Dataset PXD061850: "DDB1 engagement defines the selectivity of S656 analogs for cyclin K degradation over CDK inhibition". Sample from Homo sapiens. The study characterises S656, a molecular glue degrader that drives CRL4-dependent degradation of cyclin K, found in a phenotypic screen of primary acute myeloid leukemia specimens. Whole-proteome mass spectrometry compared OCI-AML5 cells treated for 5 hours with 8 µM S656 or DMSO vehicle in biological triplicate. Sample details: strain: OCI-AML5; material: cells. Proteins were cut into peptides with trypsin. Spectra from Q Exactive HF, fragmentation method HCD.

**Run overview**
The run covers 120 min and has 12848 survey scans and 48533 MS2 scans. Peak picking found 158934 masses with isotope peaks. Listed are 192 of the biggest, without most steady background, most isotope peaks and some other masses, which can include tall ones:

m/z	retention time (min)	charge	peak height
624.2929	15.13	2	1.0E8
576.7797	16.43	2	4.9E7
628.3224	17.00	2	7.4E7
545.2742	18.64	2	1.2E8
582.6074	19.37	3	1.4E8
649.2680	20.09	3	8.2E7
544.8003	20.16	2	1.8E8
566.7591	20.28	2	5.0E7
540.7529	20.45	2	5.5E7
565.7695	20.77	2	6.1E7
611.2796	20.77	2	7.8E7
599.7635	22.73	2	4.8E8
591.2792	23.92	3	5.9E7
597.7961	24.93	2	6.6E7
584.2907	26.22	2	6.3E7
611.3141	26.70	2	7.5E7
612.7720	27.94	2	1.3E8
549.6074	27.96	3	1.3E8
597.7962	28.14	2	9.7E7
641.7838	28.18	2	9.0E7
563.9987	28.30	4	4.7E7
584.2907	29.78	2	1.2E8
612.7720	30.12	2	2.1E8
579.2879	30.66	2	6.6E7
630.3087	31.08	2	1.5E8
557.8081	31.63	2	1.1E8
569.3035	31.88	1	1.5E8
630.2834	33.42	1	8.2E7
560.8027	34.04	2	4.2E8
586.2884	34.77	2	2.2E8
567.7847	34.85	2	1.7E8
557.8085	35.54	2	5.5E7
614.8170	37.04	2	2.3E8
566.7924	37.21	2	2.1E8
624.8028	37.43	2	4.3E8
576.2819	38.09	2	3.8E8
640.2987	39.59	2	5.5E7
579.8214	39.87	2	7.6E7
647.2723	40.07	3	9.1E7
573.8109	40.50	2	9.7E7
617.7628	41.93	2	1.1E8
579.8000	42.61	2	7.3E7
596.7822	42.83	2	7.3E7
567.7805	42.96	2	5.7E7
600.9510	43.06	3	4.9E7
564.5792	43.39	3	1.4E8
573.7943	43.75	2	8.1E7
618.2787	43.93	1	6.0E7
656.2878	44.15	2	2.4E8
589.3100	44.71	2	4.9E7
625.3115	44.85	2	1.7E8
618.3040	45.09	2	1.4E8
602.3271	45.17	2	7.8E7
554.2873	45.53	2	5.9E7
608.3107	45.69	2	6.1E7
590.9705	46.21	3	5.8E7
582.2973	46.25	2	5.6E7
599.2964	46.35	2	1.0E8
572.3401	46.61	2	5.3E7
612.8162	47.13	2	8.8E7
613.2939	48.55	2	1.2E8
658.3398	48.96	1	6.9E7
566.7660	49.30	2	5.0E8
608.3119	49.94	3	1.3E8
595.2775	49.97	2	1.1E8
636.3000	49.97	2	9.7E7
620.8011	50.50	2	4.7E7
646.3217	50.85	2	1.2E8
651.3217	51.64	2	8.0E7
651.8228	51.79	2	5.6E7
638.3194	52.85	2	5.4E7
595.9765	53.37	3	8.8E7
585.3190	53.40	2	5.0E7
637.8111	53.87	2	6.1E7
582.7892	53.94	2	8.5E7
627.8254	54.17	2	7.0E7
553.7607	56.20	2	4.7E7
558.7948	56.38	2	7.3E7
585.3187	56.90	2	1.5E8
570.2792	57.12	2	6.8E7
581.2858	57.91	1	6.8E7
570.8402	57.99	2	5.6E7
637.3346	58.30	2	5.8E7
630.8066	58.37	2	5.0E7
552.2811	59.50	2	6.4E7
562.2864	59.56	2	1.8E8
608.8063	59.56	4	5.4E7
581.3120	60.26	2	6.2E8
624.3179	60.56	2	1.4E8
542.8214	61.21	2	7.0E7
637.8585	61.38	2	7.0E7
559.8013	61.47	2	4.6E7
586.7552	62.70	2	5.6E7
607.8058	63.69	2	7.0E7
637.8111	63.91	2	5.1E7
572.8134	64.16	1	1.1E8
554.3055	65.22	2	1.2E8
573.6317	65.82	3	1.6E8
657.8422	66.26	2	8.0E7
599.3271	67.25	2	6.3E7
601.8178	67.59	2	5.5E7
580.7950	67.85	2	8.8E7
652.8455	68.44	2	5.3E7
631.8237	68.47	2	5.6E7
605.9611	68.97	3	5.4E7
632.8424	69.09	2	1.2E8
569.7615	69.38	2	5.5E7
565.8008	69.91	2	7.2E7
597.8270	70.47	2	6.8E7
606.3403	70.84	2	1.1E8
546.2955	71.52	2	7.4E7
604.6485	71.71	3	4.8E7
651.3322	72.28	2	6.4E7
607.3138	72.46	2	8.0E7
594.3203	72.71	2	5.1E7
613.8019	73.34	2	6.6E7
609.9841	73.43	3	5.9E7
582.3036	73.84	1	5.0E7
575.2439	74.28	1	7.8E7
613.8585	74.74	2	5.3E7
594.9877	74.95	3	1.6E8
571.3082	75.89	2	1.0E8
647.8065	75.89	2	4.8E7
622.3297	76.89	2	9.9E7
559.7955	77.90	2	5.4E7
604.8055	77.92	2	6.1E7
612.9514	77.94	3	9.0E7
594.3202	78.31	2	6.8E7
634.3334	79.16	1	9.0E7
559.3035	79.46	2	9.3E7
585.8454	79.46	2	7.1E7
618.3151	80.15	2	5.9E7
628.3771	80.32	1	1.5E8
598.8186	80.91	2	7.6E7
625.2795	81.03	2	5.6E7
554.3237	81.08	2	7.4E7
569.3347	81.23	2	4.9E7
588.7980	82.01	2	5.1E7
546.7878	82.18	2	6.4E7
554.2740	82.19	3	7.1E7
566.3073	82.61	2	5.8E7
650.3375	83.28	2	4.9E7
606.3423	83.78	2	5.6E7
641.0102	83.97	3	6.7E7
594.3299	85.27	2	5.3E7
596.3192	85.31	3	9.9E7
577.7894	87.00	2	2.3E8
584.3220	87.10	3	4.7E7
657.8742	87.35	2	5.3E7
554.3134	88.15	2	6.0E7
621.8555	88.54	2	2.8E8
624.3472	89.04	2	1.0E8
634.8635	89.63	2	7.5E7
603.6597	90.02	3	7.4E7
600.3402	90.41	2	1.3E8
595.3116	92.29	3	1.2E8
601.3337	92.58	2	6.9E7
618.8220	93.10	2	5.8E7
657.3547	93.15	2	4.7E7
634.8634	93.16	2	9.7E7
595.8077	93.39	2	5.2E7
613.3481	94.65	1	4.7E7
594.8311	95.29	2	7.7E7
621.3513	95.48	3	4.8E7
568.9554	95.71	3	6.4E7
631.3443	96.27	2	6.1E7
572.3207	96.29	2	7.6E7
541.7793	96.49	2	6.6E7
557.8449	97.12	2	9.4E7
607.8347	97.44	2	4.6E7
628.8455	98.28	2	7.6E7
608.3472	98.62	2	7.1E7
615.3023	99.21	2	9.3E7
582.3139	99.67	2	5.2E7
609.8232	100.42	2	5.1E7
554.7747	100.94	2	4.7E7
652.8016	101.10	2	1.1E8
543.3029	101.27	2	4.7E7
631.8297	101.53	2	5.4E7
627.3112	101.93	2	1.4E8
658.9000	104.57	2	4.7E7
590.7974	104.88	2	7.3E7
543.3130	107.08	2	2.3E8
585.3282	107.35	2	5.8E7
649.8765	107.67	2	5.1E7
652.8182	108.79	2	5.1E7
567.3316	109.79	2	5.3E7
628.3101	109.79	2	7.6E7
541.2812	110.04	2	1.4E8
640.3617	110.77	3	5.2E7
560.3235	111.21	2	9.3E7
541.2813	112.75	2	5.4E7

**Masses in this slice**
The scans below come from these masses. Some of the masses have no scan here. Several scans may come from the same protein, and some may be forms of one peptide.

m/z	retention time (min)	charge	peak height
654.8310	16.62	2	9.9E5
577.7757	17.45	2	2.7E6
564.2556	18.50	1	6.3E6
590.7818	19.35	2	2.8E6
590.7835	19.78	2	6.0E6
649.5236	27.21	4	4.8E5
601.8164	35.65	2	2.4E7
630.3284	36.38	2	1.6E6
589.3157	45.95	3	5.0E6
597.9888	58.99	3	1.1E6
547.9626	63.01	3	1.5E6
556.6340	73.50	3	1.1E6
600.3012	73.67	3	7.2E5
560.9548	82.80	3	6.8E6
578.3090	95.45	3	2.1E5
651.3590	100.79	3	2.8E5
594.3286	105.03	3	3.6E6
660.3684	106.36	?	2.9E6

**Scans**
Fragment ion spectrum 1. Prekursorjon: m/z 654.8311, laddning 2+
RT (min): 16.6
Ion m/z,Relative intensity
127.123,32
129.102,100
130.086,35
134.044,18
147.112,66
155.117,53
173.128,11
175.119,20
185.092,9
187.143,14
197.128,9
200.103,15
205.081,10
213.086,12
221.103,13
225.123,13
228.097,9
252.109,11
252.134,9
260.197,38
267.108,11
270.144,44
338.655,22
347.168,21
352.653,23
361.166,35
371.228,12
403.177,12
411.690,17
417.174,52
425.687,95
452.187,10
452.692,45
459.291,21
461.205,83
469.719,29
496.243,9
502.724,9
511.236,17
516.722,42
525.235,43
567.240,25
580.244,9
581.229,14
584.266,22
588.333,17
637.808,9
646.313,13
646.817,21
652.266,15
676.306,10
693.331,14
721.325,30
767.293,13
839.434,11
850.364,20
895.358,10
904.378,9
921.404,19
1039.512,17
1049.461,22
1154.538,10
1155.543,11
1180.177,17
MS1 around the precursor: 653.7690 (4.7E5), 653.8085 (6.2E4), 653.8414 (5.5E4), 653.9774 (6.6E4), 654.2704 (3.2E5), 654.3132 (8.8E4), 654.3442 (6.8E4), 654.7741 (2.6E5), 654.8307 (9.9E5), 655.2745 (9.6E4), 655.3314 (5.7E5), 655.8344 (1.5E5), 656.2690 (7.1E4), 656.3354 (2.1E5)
Peak labels: 129.102 (y1-H2O); 425.687 (b7(2+)); 461.205 (b8(2+)); 147.112 (y1); 155.117 (b1); 417.174 (b7-NH3(2+)); 452.692 (b8-NH3(2+)); 270.144 (b2); 525.235 (b9(2+)); 516.722 (b9-NH3(2+)); 260.197 (y2); 130.086 (y1-NH3); 361.166 (b6(2+)); 127.123 (a1); 721.325 (b6); 567.240 (b5-NH3); 352.653 (b6-NH3(2+)); 1049.461 (b9); 584.266 (b5); 459.291 (y4); 646.817 (prec-NH3(2+)+i); 850.364 (b7); 921.404 (b8); 1039.512 (y9); 588.333 (y5); 200.103 (int AQ); 693.331 (a6); 646.313 (prec-NH3(2+)); 371.228 (y3-NH3); 252.109 (int NH); 1155.543 (y10+i); 839.434 (y7); 267.108 (int HE); 452.187 (int AENH); 1154.538 (y10); 904.378 (b8-NH3); 252.134 (b2-H2O)
Peptide candidates:
  (+26.02)-KDAENHEAQLK | 0.90
Protein: Nuclear migration protein nudC (NUDC, Q9Y266)

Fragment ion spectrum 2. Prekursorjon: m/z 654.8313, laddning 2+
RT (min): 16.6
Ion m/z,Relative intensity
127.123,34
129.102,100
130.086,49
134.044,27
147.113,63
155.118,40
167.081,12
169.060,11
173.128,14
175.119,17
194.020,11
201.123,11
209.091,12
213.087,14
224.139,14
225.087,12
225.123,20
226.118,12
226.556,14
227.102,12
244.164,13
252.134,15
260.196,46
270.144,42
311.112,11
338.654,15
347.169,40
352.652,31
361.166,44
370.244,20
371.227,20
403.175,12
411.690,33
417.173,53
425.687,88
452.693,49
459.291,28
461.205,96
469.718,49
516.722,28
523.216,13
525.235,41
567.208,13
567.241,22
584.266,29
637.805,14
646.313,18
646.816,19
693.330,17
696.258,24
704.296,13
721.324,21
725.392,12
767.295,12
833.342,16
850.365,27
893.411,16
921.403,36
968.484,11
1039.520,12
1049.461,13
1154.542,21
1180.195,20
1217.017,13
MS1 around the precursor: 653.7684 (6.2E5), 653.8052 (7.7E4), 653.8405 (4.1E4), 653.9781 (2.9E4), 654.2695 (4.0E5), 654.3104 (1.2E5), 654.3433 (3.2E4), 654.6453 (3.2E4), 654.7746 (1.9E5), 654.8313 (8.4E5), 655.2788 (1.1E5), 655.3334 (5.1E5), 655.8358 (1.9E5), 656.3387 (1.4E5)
Same precursor as scan 1 and at about the same time. Recurring here: scan 1's b8(2+), b9, b9(2+), y1, y2, y4, y9 and y10.
Peak labels: 129.102 (y1-H2O); 461.205 (b8(2+)); 425.687 (b7(2+)); 147.113 (y1); 417.173 (b7-NH3(2+)); 452.693 (b8-NH3(2+)); 130.086 (y1-NH3); 260.196 (y2); 361.166 (b6(2+)); 270.144 (b2); 525.235 (b9(2+)); 155.118 (b1); 921.403 (b8); 127.123 (a1); 352.652 (b6-NH3(2+)); 584.266 (b5); 516.722 (b9-NH3(2+)); 459.291 (y4); 850.365 (b7); 567.241 (b5-NH3); 721.324 (b6); 1154.542 (y10); 370.244 (y3-H2O); 371.227 (y3-NH3); 646.816 (prec-NH3(2+)+i); 646.313 (prec-NH3(2+)); 693.330 (a6); 833.342 (b7-NH3); 893.411 (a8); 252.134 (b2-H2O); 1049.461 (b9); 704.296 (b6-NH3); 1039.520 (y9); 725.392 (y6); 968.484 (y8)
Peptide candidates:
  (+26.02)-KDAENHEAQLK | 0.90
Protein: Nuclear migration protein nudC (NUDC, Q9Y266)

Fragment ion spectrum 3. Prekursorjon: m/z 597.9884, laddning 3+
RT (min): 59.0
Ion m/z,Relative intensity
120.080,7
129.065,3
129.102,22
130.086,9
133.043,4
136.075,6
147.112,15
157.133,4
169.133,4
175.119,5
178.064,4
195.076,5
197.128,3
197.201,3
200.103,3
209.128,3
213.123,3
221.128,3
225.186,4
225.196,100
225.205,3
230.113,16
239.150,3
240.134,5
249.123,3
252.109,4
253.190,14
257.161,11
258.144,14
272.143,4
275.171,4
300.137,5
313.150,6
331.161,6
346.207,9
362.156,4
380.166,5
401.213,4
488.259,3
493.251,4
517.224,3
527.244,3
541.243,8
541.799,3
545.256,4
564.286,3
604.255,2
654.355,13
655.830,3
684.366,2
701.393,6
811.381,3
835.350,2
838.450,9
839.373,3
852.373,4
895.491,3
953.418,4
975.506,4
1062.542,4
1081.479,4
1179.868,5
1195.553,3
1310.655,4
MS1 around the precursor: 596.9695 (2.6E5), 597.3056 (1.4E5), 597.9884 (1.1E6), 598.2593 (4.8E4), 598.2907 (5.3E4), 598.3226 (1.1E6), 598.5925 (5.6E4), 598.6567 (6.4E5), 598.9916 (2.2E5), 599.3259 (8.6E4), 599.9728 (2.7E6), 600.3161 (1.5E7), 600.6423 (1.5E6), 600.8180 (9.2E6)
Peak labels: 225.196 (a2); 129.102 (y1-H2O); 230.113 (int TQ); 147.112 (y1); 253.190 (b2); 258.144 (y2-NH3); 257.161 (y2-H2O); 346.207 (y3); 130.086 (y1-NH3); 838.450 (y7); 120.080 (imm. F); 701.393 (y6); 313.150 (int TQT-H2O); 331.161 (int TQT); 380.166 (int HNQ); 1310.655 (y11); 1062.542 (y9); 275.171 (y2); 362.156 (int SHH); 975.506 (y8); 252.109 (int HN); 493.251 (int HNQL); 200.103 (int AQ); 221.128 (int TF-CO); 655.830 (y11(2+)); 488.259 (y8(2+)); 249.123 (int TF); 517.224 (int HHNQ); 684.366 (y6-NH3)
Peptide candidates:
  (+26.02)-LITQTFSHHNQLAQK | 0.85
  none of these | 0.15
Protein: Nuclear migration protein nudC (NUDC, Q9Y266)

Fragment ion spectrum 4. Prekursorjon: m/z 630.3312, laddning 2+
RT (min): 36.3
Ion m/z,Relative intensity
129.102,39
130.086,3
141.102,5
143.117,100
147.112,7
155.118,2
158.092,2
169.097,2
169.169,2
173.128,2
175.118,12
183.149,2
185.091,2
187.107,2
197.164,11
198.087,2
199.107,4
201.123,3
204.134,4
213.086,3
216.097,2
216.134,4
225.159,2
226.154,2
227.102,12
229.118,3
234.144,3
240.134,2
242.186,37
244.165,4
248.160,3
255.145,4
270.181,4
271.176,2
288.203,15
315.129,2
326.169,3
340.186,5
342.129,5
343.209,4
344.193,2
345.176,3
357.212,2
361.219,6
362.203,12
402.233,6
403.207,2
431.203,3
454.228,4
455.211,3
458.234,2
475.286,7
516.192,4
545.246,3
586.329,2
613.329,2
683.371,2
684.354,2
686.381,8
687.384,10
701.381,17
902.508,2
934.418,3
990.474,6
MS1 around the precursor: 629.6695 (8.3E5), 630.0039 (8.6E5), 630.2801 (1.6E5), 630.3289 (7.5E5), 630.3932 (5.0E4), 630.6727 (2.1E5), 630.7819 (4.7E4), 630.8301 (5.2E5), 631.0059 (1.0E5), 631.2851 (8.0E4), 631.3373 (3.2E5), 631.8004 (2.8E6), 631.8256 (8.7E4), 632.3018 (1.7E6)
Peak labels: 143.117 (a1); 129.102 (y1-H2O); 242.186 (a2); 701.381 (y6); 362.203 (y3); 227.102 (int PE); 147.112 (y1); 475.286 (y4); 990.474 (y9); 340.186 (int PEI); 342.129 (int DPE); 270.181 (b2); 454.228 (int PEIN); 199.107 (int PE-CO); 248.160 (y2); 130.086 (y1-NH3); 213.086 (int DP); 345.176 (y3-NH3); 455.211 (int DPEI); 684.354 (y6-NH3); 216.097 (int NT); 187.107 (int VS); 169.097 (int VS-H2O); 344.193 (y3-H2O); 198.087 (int NT-H2O); 683.371 (y6-H2O); 185.091 (int DP-CO); 357.212 (b3)
Peptide candidates:
  (+57.02)-LVSSDPEINTK | 0.40
  none of these | 0.60
Protein: Nuclear migration protein nudC (NUDC, Q9Y266), if the peptide is right

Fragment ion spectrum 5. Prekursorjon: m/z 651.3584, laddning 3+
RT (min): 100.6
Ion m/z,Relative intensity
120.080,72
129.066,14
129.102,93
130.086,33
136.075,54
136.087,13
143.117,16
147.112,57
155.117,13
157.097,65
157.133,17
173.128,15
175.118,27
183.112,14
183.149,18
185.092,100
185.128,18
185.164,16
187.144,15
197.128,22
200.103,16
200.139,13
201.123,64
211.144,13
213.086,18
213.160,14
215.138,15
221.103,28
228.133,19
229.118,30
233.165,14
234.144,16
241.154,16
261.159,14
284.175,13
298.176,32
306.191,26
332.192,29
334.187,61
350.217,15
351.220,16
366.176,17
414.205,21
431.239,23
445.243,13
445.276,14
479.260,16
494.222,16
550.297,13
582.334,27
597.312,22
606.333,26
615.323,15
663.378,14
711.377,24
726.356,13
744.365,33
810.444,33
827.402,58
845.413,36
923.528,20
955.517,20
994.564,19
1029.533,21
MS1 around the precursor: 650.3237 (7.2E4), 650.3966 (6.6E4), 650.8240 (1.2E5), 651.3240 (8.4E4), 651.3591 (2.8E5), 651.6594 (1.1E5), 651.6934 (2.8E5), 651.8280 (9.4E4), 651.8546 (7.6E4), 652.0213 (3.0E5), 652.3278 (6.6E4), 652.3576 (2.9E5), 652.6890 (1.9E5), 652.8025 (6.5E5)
Peak labels: 185.092 (int PS); 129.102 (y1-H2O); 157.097 (int PS-CO); 201.123 (y2-NH3); 334.187 (b3); 827.402 (b8-H2O); 147.112 (y1); 845.413 (b8); 810.444 (y7); 744.365 (b7); 130.086 (y1-NH3); 229.118 (int VE); 332.192 (y3); 221.103 (b2); 582.334 (y5); 306.191 (a3); 711.377 (y6); 431.239 (b4); 597.312 (b6-H2O); 197.128 (int TI-H2O); 414.205 (b8-H2O(2+)); 1029.533 (b10); 923.528 (y8); 994.564 (y9); 228.133 (int IN); 183.149 (int LP-CO); 185.128 (int IA); 157.133 (int IA-CO); 366.176 (int VEH); 479.260 (int IVEH); 185.164 (int IV-CO); 187.144 (int TI-CO); 215.138 (int TI); 615.323 (b6); 213.160 (int IV); 445.276 (y4); 726.356 (b7-H2O); 136.087 (a1); 211.144 (int LP); 200.139 (y2-H2O)
Peptide candidates:
  (+26.02)-HGLPPSETIAIVEHINAK | 0.90
Protein: Pyridoxal phosphate homeostasis protein (PLPBP, O94903)

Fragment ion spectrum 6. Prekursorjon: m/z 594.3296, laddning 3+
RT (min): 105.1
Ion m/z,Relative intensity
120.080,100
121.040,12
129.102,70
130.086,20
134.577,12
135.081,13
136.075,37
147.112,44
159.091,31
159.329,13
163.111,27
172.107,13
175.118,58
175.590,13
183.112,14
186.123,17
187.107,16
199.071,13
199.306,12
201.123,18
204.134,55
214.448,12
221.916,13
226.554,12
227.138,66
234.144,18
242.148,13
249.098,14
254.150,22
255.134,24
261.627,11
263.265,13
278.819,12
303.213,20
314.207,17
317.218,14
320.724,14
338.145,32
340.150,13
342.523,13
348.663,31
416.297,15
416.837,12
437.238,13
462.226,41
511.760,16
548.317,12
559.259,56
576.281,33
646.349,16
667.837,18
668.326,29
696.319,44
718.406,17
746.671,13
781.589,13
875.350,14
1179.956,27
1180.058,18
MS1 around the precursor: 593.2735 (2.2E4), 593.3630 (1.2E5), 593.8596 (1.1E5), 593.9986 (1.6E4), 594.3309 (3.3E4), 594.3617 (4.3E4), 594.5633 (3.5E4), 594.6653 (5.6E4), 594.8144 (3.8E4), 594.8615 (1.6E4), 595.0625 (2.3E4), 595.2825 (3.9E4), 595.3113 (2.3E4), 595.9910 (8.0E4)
Peak labels: 120.080 (imm. F); 129.102 (y1-H2O); 559.259 (b4); 204.134 (y2); 147.112 (y1); 696.319 (b5); 462.226 (b7(2+)); 576.281 (b9(2+)); 348.663 (b5(2+)); 668.326 (a5); 130.086 (y1-NH3); 186.123 (y2-H2O); 314.207 (int LSL); 511.760 (b8(2+)); 187.107 (y2-NH3); 317.218 (y3); 340.150 (b5-NH3(2+))
Peptide candidates:
  (+26.02)-RDFNHINVELSLLGK | 0.85
  none of these | 0.15
Protein: Large ribosomal subunit protein uL6 (RPL9, P32969)

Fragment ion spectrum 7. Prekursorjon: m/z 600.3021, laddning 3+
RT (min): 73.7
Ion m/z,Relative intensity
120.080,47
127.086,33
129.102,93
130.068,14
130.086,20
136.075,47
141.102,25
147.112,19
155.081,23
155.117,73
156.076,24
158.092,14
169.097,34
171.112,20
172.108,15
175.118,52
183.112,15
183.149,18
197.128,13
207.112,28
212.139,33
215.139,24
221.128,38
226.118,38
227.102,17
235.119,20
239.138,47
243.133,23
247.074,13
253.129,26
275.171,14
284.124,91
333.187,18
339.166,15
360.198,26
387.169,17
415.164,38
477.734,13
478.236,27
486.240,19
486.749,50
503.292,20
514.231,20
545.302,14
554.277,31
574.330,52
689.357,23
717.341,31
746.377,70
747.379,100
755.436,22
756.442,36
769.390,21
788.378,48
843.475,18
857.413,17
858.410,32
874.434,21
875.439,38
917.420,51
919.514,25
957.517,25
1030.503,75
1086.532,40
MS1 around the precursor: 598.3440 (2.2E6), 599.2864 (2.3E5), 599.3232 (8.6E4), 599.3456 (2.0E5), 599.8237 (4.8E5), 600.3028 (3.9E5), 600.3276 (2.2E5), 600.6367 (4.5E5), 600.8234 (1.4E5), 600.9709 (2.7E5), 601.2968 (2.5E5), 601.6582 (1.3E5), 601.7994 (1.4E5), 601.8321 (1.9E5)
Peak labels: 284.124 (int PAD); 1030.503 (y9); 175.118 (y1); 917.420 (y8); 788.378 (y7); 136.075 (imm. Y); 239.138 (b2-NH3); 415.164 (int PADM); 554.277 (y5); 717.341 (y6); 360.198 (y3); 769.390 (b7); 514.231 (int PADMV); 158.092 (y1-NH3)
Peptide candidates:
  (+26.02)-TKPADMVIEAYGHGQR | 0.25
  none of these | 0.75
Protein: Pyridoxal phosphate homeostasis protein (PLPBP, O94903), if the peptide is right

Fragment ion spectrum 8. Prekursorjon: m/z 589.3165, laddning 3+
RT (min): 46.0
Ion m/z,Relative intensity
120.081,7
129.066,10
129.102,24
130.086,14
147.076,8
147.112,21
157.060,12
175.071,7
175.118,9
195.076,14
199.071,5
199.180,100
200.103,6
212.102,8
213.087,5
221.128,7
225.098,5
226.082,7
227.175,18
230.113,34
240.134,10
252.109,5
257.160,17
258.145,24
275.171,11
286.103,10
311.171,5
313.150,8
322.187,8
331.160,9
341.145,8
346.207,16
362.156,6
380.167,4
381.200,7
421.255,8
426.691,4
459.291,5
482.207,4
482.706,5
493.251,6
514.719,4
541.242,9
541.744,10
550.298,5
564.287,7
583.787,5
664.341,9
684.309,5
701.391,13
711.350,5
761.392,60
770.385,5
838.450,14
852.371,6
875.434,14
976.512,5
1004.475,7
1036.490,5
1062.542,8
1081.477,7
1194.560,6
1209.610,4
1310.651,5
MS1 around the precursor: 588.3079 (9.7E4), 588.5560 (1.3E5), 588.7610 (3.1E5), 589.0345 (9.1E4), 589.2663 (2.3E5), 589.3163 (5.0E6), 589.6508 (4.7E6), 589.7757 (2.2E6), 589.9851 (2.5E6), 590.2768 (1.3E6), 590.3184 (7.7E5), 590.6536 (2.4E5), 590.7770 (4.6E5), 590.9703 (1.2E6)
Compared with scan 3, this peptide measures about 26.02 Da lighter. The peaks in common include scan 3's y1, y2, y3, y6, y7, y9 and y11. Shifted by that mass: that scan's b2 to 227.175.
Peak labels: 199.180 (a2); 230.113 (int TQ); 258.145 (y2-NH3); 129.102 (y1-H2O); 147.112 (y1); 227.175 (b2); 257.160 (y2-H2O); 346.207 (y3); 130.086 (y1-NH3); 838.450 (y7); 701.391 (y6); 275.171 (y2); 331.160 (int TQT); 212.102 (int TQ-H2O); 1062.542 (y9); 313.150 (int TQT-H2O); 120.081 (imm. F); 493.251 (int HNQL); 200.103 (int AQ); 362.156 (int SHH); 770.385 (y13(2+)); 225.098 (int SH); 459.291 (y4); 1310.651 (y11); 711.350 (y12-NH3(2+)); 252.109 (int HN); 1209.610 (y10); 380.167 (int HNQ)
Peptide candidates:
  LITQTFSHHNQLAQK | 0.99
Protein: Nuclear migration protein nudC (NUDC, Q9Y266)
Apparently also in the isolation window: SSENPNEVFR/2 at m/z 589.78, with 175.071 (b2); 175.118 (y1); 322.187 (y2); 421.255 (y3); 550.298 (y4); 664.341 (y5); 761.392 (y6); 875.434 (y7); 1004.475 (y8)

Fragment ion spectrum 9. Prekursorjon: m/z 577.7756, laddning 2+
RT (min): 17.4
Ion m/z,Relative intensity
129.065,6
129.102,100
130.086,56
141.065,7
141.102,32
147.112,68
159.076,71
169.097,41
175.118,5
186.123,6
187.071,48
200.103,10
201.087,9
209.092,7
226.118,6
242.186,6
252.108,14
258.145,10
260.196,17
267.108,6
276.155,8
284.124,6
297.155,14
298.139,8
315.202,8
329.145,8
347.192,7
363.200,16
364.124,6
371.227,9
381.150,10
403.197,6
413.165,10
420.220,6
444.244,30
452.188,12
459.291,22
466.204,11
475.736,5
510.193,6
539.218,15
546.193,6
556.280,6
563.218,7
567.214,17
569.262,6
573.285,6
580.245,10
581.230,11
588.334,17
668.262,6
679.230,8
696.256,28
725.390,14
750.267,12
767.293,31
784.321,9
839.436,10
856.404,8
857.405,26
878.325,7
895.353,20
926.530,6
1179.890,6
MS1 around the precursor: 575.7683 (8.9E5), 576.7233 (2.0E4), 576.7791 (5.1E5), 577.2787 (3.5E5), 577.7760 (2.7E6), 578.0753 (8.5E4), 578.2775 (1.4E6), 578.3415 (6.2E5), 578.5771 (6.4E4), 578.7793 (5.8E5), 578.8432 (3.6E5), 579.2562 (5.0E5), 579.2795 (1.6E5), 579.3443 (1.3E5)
Against scan 1, this peptide measures about 154.11 Da lighter. Recurring here: scan 1's y1, y2, y4, y5 and y7. Moved by the same mass: that scan's b6 to 567.214 (b5 here), b7 to 696.256 (b6 here), b8 to 767.293 (b7 here), b9 to 895.353 (b8 here).
Peak labels: 129.102 (y1-H2O); 159.076 (a2); 147.112 (y1); 130.086 (y1-NH3); 187.071 (b2); 767.293 (b7); 696.256 (b6); 459.291 (y4); 895.353 (b8); 588.334 (y5); 260.196 (y2); 567.214 (b5); 363.200 (y6(2+)); 539.218 (a5); 252.108 (int NH); 725.390 (y6); 750.267 (b7-NH3); 452.188 (int AENH); 466.204 (int HEAQ); 839.436 (y7); 200.103 (int AQ); 381.150 (int ENH); 371.227 (y3-NH3); 201.087 (int AE); 679.230 (b6-NH3); 329.145 (int EAQ); 878.325 (b8-NH3); 668.262 (a6); 267.108 (int HE); 242.186 (y2-H2O); 420.220 (y7(2+)); 569.262 (prec-NH3(2+)); 510.193 (int ENHE); 475.736 (y8-H2O(2+))
Peptide candidates:
  DAENHEAQLK | 0.99
Protein: Nuclear migration protein nudC (NUDC, Q9Y266)

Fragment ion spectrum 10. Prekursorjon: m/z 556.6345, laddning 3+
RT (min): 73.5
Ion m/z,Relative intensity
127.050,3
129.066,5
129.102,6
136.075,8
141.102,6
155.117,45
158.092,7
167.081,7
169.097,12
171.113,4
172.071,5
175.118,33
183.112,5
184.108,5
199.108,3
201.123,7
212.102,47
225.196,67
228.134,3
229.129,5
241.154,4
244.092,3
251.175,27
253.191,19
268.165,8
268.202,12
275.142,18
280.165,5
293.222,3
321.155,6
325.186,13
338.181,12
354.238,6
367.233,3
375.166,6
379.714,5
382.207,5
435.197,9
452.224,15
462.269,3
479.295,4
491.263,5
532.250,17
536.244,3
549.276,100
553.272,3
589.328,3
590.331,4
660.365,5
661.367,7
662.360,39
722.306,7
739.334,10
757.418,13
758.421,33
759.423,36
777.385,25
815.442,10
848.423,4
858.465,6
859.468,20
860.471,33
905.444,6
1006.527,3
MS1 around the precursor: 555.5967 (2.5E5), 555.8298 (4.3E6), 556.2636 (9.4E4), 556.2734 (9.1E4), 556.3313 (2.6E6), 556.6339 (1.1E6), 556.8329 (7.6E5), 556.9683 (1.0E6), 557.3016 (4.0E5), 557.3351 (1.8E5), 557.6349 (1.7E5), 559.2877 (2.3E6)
Peak labels: 549.276 (y4); 212.102 (int PN); 662.360 (y5); 175.118 (y1); 251.175 (b2-NH3); 777.385 (y6); 275.142 (y4(2+)); 532.250 (y4-NH3); 452.224 (y3); 325.186 (int PNL); 338.181 (y2); 268.202 (b2); 435.197 (y3-NH3); 136.075 (imm. Y); 158.092 (y1-NH3); 905.444 (y8); 321.155 (y2-NH3); 375.166 (int PNY); 172.071 (int GN); 184.108 (int PN-CO); 129.066 (int GA); 382.207 (int PNLG); 479.295 (b4); 171.113 (int LG); 848.423 (y7); 553.272 (int PNLGNG); 244.092 (int GAD); 1006.527 (b10); 462.269 (b4-NH3); 228.134 (int NL)
Peptide candidates:
  (+26.02)-LKPNLGNGADLPNYR | 0.85
  none of these | 0.15
Protein: Nuclear migration protein nudC (NUDC, Q9Y266)

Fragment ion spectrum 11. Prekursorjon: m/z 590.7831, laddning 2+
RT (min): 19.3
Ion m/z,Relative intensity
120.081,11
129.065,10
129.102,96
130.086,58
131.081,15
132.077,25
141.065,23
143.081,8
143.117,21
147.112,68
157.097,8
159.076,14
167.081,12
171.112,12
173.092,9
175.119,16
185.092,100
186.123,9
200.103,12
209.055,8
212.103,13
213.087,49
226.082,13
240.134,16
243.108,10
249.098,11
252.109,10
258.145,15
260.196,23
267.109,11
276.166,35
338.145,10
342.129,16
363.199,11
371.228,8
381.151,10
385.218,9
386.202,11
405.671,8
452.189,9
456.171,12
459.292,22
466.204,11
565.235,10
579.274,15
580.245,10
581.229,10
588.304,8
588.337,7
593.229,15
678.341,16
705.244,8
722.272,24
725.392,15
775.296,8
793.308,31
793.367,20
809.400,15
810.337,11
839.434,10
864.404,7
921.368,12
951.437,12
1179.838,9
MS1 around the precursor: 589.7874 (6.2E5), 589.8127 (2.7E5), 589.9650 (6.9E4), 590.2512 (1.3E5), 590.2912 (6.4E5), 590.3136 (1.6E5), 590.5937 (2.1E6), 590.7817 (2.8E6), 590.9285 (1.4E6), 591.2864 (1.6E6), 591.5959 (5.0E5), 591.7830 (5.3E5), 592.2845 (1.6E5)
Compared with scan 9, the neutral mass is about 26.01 Da heavier. Recurring here: scan 9's y1, y2, y4, y5, y6, y6(2+) and y7. Shifted by that mass: that scan's b2 to 213.087, b5 to 593.229, b6 to 722.272, b7 to 793.308, b8 to 921.368.
Peak labels: 185.092 (a2); 129.102 (y1-H2O); 147.112 (y1); 130.086 (y1-NH3); 213.087 (b2); 793.308 (b7); 722.272 (b6); 260.196 (y2); 459.292 (y4); 342.129 (b3); 725.392 (y6); 593.229 (b5); 200.103 (int AQ); 456.171 (b4); 921.368 (b8); 466.204 (int HEAQ); 363.199 (y6(2+)); 267.109 (int HE); 249.098 (int HE-H2O); 338.145 (int HEA); 565.235 (a5); 252.109 (int NH); 381.151 (int ENH); 839.434 (y7); 452.189 (int AENH); 775.296 (b7-H2O); 705.244 (b6-NH3); 371.228 (y3-NH3); 588.337 (y5)
Peptide candidates:
  (+26.02)-DAENHEAQLK | 0.90
Protein: Nuclear migration protein nudC (NUDC, Q9Y266)

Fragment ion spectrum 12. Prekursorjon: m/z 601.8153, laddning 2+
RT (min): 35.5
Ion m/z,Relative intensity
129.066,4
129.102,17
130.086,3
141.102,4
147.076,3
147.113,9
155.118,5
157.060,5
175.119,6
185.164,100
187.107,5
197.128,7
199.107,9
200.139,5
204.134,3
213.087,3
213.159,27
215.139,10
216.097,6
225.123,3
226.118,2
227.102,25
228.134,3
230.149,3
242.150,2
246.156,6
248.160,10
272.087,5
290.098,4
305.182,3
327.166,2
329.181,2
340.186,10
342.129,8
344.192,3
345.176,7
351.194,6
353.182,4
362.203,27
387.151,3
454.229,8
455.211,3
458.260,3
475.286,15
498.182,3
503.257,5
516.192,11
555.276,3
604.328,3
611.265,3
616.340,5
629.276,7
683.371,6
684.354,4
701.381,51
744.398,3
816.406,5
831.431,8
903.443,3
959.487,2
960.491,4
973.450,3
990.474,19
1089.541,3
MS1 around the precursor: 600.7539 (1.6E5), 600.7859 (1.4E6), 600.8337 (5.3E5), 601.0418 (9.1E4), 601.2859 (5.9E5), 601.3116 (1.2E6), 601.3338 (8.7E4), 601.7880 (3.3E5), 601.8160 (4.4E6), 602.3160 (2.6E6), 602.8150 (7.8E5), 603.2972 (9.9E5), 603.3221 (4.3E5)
Peak labels: 185.164 (a2); 701.381 (y6); 213.159 (b2); 362.203 (y3); 227.102 (int PE); 990.474 (y9); 129.102 (y1-H2O); 475.286 (y4); 340.186 (int PEI); 248.160 (y2); 199.107 (int PE-CO); 147.113 (y1); 454.229 (int PEIN); 342.129 (int DPE); 345.176 (y3-NH3); 351.194 (y6(2+)); 216.097 (int NT); 683.371 (y6-H2O); 187.107 (int VS); 272.087 (int SSD-H2O); 200.139 (int IN-CO); 816.406 (y7); 290.098 (int SSD); 684.354 (y6-NH3); 130.086 (y1-NH3); 604.328 (y5); 903.443 (y8); 344.192 (y3-H2O); 387.151 (int SSDP); 455.211 (int DPEI); 213.087 (int DP); 555.276 (int PEINT); 228.134 (int IN); 458.260 (y4-NH3); 1089.541 (y10); 973.450 (y9-NH3); 230.149 (y2-H2O); 329.181 (int INT)
Peptide candidates:
  LVSSDPEINTK | 0.99
Protein: Nuclear migration protein nudC (NUDC, Q9Y266)

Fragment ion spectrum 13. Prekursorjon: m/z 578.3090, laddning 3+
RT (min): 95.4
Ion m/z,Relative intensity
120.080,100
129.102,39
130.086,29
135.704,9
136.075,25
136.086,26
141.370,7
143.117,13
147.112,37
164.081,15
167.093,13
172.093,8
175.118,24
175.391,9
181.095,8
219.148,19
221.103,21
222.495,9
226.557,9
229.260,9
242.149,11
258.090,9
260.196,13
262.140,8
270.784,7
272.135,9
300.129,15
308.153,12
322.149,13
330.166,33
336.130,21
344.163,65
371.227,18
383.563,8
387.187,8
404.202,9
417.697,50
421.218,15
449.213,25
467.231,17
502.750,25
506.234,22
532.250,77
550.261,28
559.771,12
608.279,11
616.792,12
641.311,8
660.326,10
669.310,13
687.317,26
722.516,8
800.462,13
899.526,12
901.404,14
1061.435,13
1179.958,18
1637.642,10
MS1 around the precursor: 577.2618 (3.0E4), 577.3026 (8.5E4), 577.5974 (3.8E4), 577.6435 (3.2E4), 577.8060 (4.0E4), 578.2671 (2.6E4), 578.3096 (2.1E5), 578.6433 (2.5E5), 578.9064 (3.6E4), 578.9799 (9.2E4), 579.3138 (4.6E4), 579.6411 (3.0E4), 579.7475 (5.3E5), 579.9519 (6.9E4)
Peak labels: 120.080 (imm. F); 532.250 (b5-H2O); 344.163 (b6(2+)); 417.697 (b7(2+)); 129.102 (y1-H2O); 147.112 (y1); 330.166 (int DLT); 130.086 (y1-NH3); 550.261 (b5); 687.317 (b6); 136.086 (a1); 449.213 (b4); 502.750 (b9(2+)); 336.130 (b3); 221.103 (b2); 371.227 (y3-NH3); 467.231 (b8(2+)); 164.081 (b1); 421.218 (a4); 300.129 (int ANN); 800.462 (y7); 260.196 (y2); 669.310 (b6-H2O); 899.526 (y8); 559.771 (b10(2+)); 616.792 (b11(2+)); 608.279 (b11-NH3(2+)); 242.149 (int LQ); 387.187 (int GDLT)
Peptide candidates:
  (+26.02)-HGDLTHFVANNLQLK | 0.85
  none of these | 0.15
Protein: BLOC-1-related complex subunit 6 (BORCS6, Q96GS4)

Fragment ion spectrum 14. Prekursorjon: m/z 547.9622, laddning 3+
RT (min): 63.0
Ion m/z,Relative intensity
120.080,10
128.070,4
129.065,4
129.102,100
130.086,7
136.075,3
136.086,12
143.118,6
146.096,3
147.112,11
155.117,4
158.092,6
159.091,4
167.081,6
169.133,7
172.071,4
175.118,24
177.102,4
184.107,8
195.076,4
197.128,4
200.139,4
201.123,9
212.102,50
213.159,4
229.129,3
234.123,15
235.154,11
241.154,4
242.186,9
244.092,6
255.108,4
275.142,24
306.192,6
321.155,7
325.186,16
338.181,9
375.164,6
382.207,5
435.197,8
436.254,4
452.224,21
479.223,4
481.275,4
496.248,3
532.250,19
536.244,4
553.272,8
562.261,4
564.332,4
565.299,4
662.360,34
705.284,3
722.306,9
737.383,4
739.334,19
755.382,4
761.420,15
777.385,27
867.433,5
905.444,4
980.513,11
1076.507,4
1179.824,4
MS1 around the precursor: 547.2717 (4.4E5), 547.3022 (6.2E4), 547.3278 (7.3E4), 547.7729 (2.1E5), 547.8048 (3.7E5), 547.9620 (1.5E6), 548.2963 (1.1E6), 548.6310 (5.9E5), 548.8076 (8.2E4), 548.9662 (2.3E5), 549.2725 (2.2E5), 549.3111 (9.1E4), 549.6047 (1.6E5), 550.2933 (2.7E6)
Relative to scan 10, this peptide measures about 26.02 Da lighter. The peaks in common include scan 10's y1, y2, y3, y4(2+), y5, y6 and y8. Shifted by that mass: scan 10's b2 to 242.186, b10 to 980.513.
Peak labels: 662.360 (y5); 777.385 (y6); 175.118 (y1); 275.142 (y4(2+)); 452.224 (y3); 532.250 (y4-NH3); 325.186 (int PNL); 980.513 (b10); 338.181 (y2); 242.186 (b2); 553.272 (int PNLGNG); 435.197 (y3-NH3); 321.155 (y2-NH3); 375.164 (int PNY); 158.092 (y1-NH3); 244.092 (int GAD); 382.207 (int PNLG); 1076.507 (y10); 436.254 (b4-NH3); 905.444 (y8); 136.075 (imm. Y); 496.248 (int PNLGN)
Peptide candidates:
  LKPNLGNGADLPNYR | 0.98
Protein: Nuclear migration protein nudC (NUDC, Q9Y266)

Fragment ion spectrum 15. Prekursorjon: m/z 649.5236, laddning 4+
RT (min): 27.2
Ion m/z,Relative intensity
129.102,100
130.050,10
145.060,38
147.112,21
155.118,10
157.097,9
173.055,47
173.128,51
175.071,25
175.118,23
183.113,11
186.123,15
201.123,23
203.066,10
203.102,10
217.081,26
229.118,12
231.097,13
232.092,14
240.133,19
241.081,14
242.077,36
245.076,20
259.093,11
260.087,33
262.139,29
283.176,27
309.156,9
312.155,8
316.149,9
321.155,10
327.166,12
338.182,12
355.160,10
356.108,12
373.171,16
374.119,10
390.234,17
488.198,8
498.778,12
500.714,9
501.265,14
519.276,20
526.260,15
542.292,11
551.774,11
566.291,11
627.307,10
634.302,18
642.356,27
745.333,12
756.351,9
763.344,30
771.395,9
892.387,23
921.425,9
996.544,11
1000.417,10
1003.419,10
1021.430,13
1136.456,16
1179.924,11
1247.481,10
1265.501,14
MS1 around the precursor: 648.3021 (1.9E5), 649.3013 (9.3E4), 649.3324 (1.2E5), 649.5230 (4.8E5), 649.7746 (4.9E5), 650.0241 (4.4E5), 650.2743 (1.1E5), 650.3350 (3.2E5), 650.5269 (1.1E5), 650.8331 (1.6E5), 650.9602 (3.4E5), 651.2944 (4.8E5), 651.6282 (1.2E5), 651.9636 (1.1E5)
Peak labels: 129.102 (y1-H2O); 173.055 (b2); 145.060 (a2); 242.077 (b3-H2O); 260.087 (b3); 763.344 (y6); 262.139 (y2); 283.176 (int PGK); 892.387 (y7); 147.112 (y1); 519.276 (y4); 634.302 (y5); 390.234 (y3); 1136.456 (y9); 373.171 (b4); 526.260 (int PGKQD); 501.265 (y4-H2O); 232.092 (a3); 1265.501 (y10); 1021.430 (y8); 745.333 (y6-H2O); 356.108 (int EED-H2O); 374.119 (int EED); 355.160 (b4-H2O); 1003.419 (y8-H2O); 1247.481 (y10-H2O); 627.307 (int PGKQDT); 316.149 (int SLD); 488.198 (b5)
Peptide candidates:
  N(+0.98)GSLDSPGKQDTEEDEEEDEKDK | 0.98
Protein: Nuclear migration protein nudC (NUDC, Q9Y266)

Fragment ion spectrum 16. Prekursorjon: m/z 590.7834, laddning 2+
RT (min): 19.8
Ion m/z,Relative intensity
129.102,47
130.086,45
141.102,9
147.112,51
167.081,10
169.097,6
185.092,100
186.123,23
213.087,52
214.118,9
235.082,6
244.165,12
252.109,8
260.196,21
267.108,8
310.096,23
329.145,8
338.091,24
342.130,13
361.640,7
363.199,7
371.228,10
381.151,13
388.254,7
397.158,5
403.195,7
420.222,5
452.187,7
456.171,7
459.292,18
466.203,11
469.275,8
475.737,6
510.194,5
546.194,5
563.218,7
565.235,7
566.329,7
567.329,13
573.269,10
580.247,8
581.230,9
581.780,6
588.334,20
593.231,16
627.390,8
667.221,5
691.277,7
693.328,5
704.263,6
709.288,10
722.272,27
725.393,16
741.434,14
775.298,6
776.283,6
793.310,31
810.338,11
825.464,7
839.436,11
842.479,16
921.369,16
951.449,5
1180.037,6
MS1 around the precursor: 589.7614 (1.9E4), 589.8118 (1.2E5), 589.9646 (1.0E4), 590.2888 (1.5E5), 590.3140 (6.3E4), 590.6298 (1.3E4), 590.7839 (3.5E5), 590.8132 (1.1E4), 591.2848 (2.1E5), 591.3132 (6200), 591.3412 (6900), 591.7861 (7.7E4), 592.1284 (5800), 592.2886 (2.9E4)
Same precursor as scan 11 and at about the same time. Shared peaks include that scan's b8, y1, y2, y4, y5, y6, y6(2+) and y7.
Peak labels: 185.092 (a2); 213.087 (b2); 147.112 (y1); 129.102 (y1-H2O); 130.086 (y1-NH3); 793.310 (b7); 722.272 (b6); 260.196 (y2); 588.334 (y5); 459.292 (y4); 725.393 (y6); 593.231 (b5); 921.369 (b8); 381.151 (int ENH); 342.130 (b3); 839.436 (y7); 466.203 (int HEAQ); 371.228 (y3-NH3); 252.109 (int NH); 329.145 (int EAQ); 267.108 (int HE); 363.199 (y6(2+)); 565.235 (a5); 452.187 (b8-H2O(2+)); 388.254 (y3); 456.171 (b4); 361.640 (b6(2+)); 775.298 (b7-H2O); 475.737 (y8-H2O(2+)); 581.780 (prec-H2O(2+)); 776.283 (b7-NH3); 704.263 (b6-H2O); 510.194 (int ENHE); 397.158 (b7(2+)); 951.449 (y8-NH3); 420.222 (y7(2+))
Peptide candidates:
  (+26.02)-DAENHEAQLK | 0.90
Protein: Nuclear migration protein nudC (NUDC, Q9Y266)

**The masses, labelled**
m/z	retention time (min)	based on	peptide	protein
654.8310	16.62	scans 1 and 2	(+26.02)-KDAENHEAQLK	NUDC
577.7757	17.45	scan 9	DAENHEAQLK	NUDC
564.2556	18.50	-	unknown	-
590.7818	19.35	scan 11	(+26.02)-DAENHEAQLK	NUDC
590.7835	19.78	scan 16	(+26.02)-DAENHEAQLK	NUDC
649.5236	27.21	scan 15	N(+0.98)GSLDSPGKQDTEEDEEEDEKDK	NUDC
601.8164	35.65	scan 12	LVSSDPEINTK	NUDC
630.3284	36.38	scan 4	(+57.02)-LVSSDPEINTK (only a guess)	NUDC, if the peptide is right
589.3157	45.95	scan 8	LITQTFSHHNQLAQK	NUDC
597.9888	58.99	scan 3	(+26.02)-LITQTFSHHNQLAQK	NUDC
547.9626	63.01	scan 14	LKPNLGNGADLPNYR	NUDC
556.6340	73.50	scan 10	(+26.02)-LKPNLGNGADLPNYR	NUDC
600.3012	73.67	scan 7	(+26.02)-TKPADMVIEAYGHGQR (only a guess)	PLPBP, if the peptide is right
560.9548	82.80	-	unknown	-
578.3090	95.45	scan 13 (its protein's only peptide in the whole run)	(+26.02)-HGDLTHFVANNLQLK	BORCS6 (rests on one peptide)
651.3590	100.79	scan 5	(+26.02)-HGLPPSETIAIVEHINAK	PLPBP
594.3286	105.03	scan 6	(+26.02)-RDFNHINVELSLLGK	RPL9
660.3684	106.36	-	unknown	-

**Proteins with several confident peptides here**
- Scans 1, 2, 3, 8, 9, 10, 11, 12, 14, 15 and 16: 6 peptides of Nuclear migration protein nudC (NUDC, Q9Y266). These scans cover residues 54-68, 123-156, 159-173 and 257-267 of its 331 residues. Scan 4 may belong here too.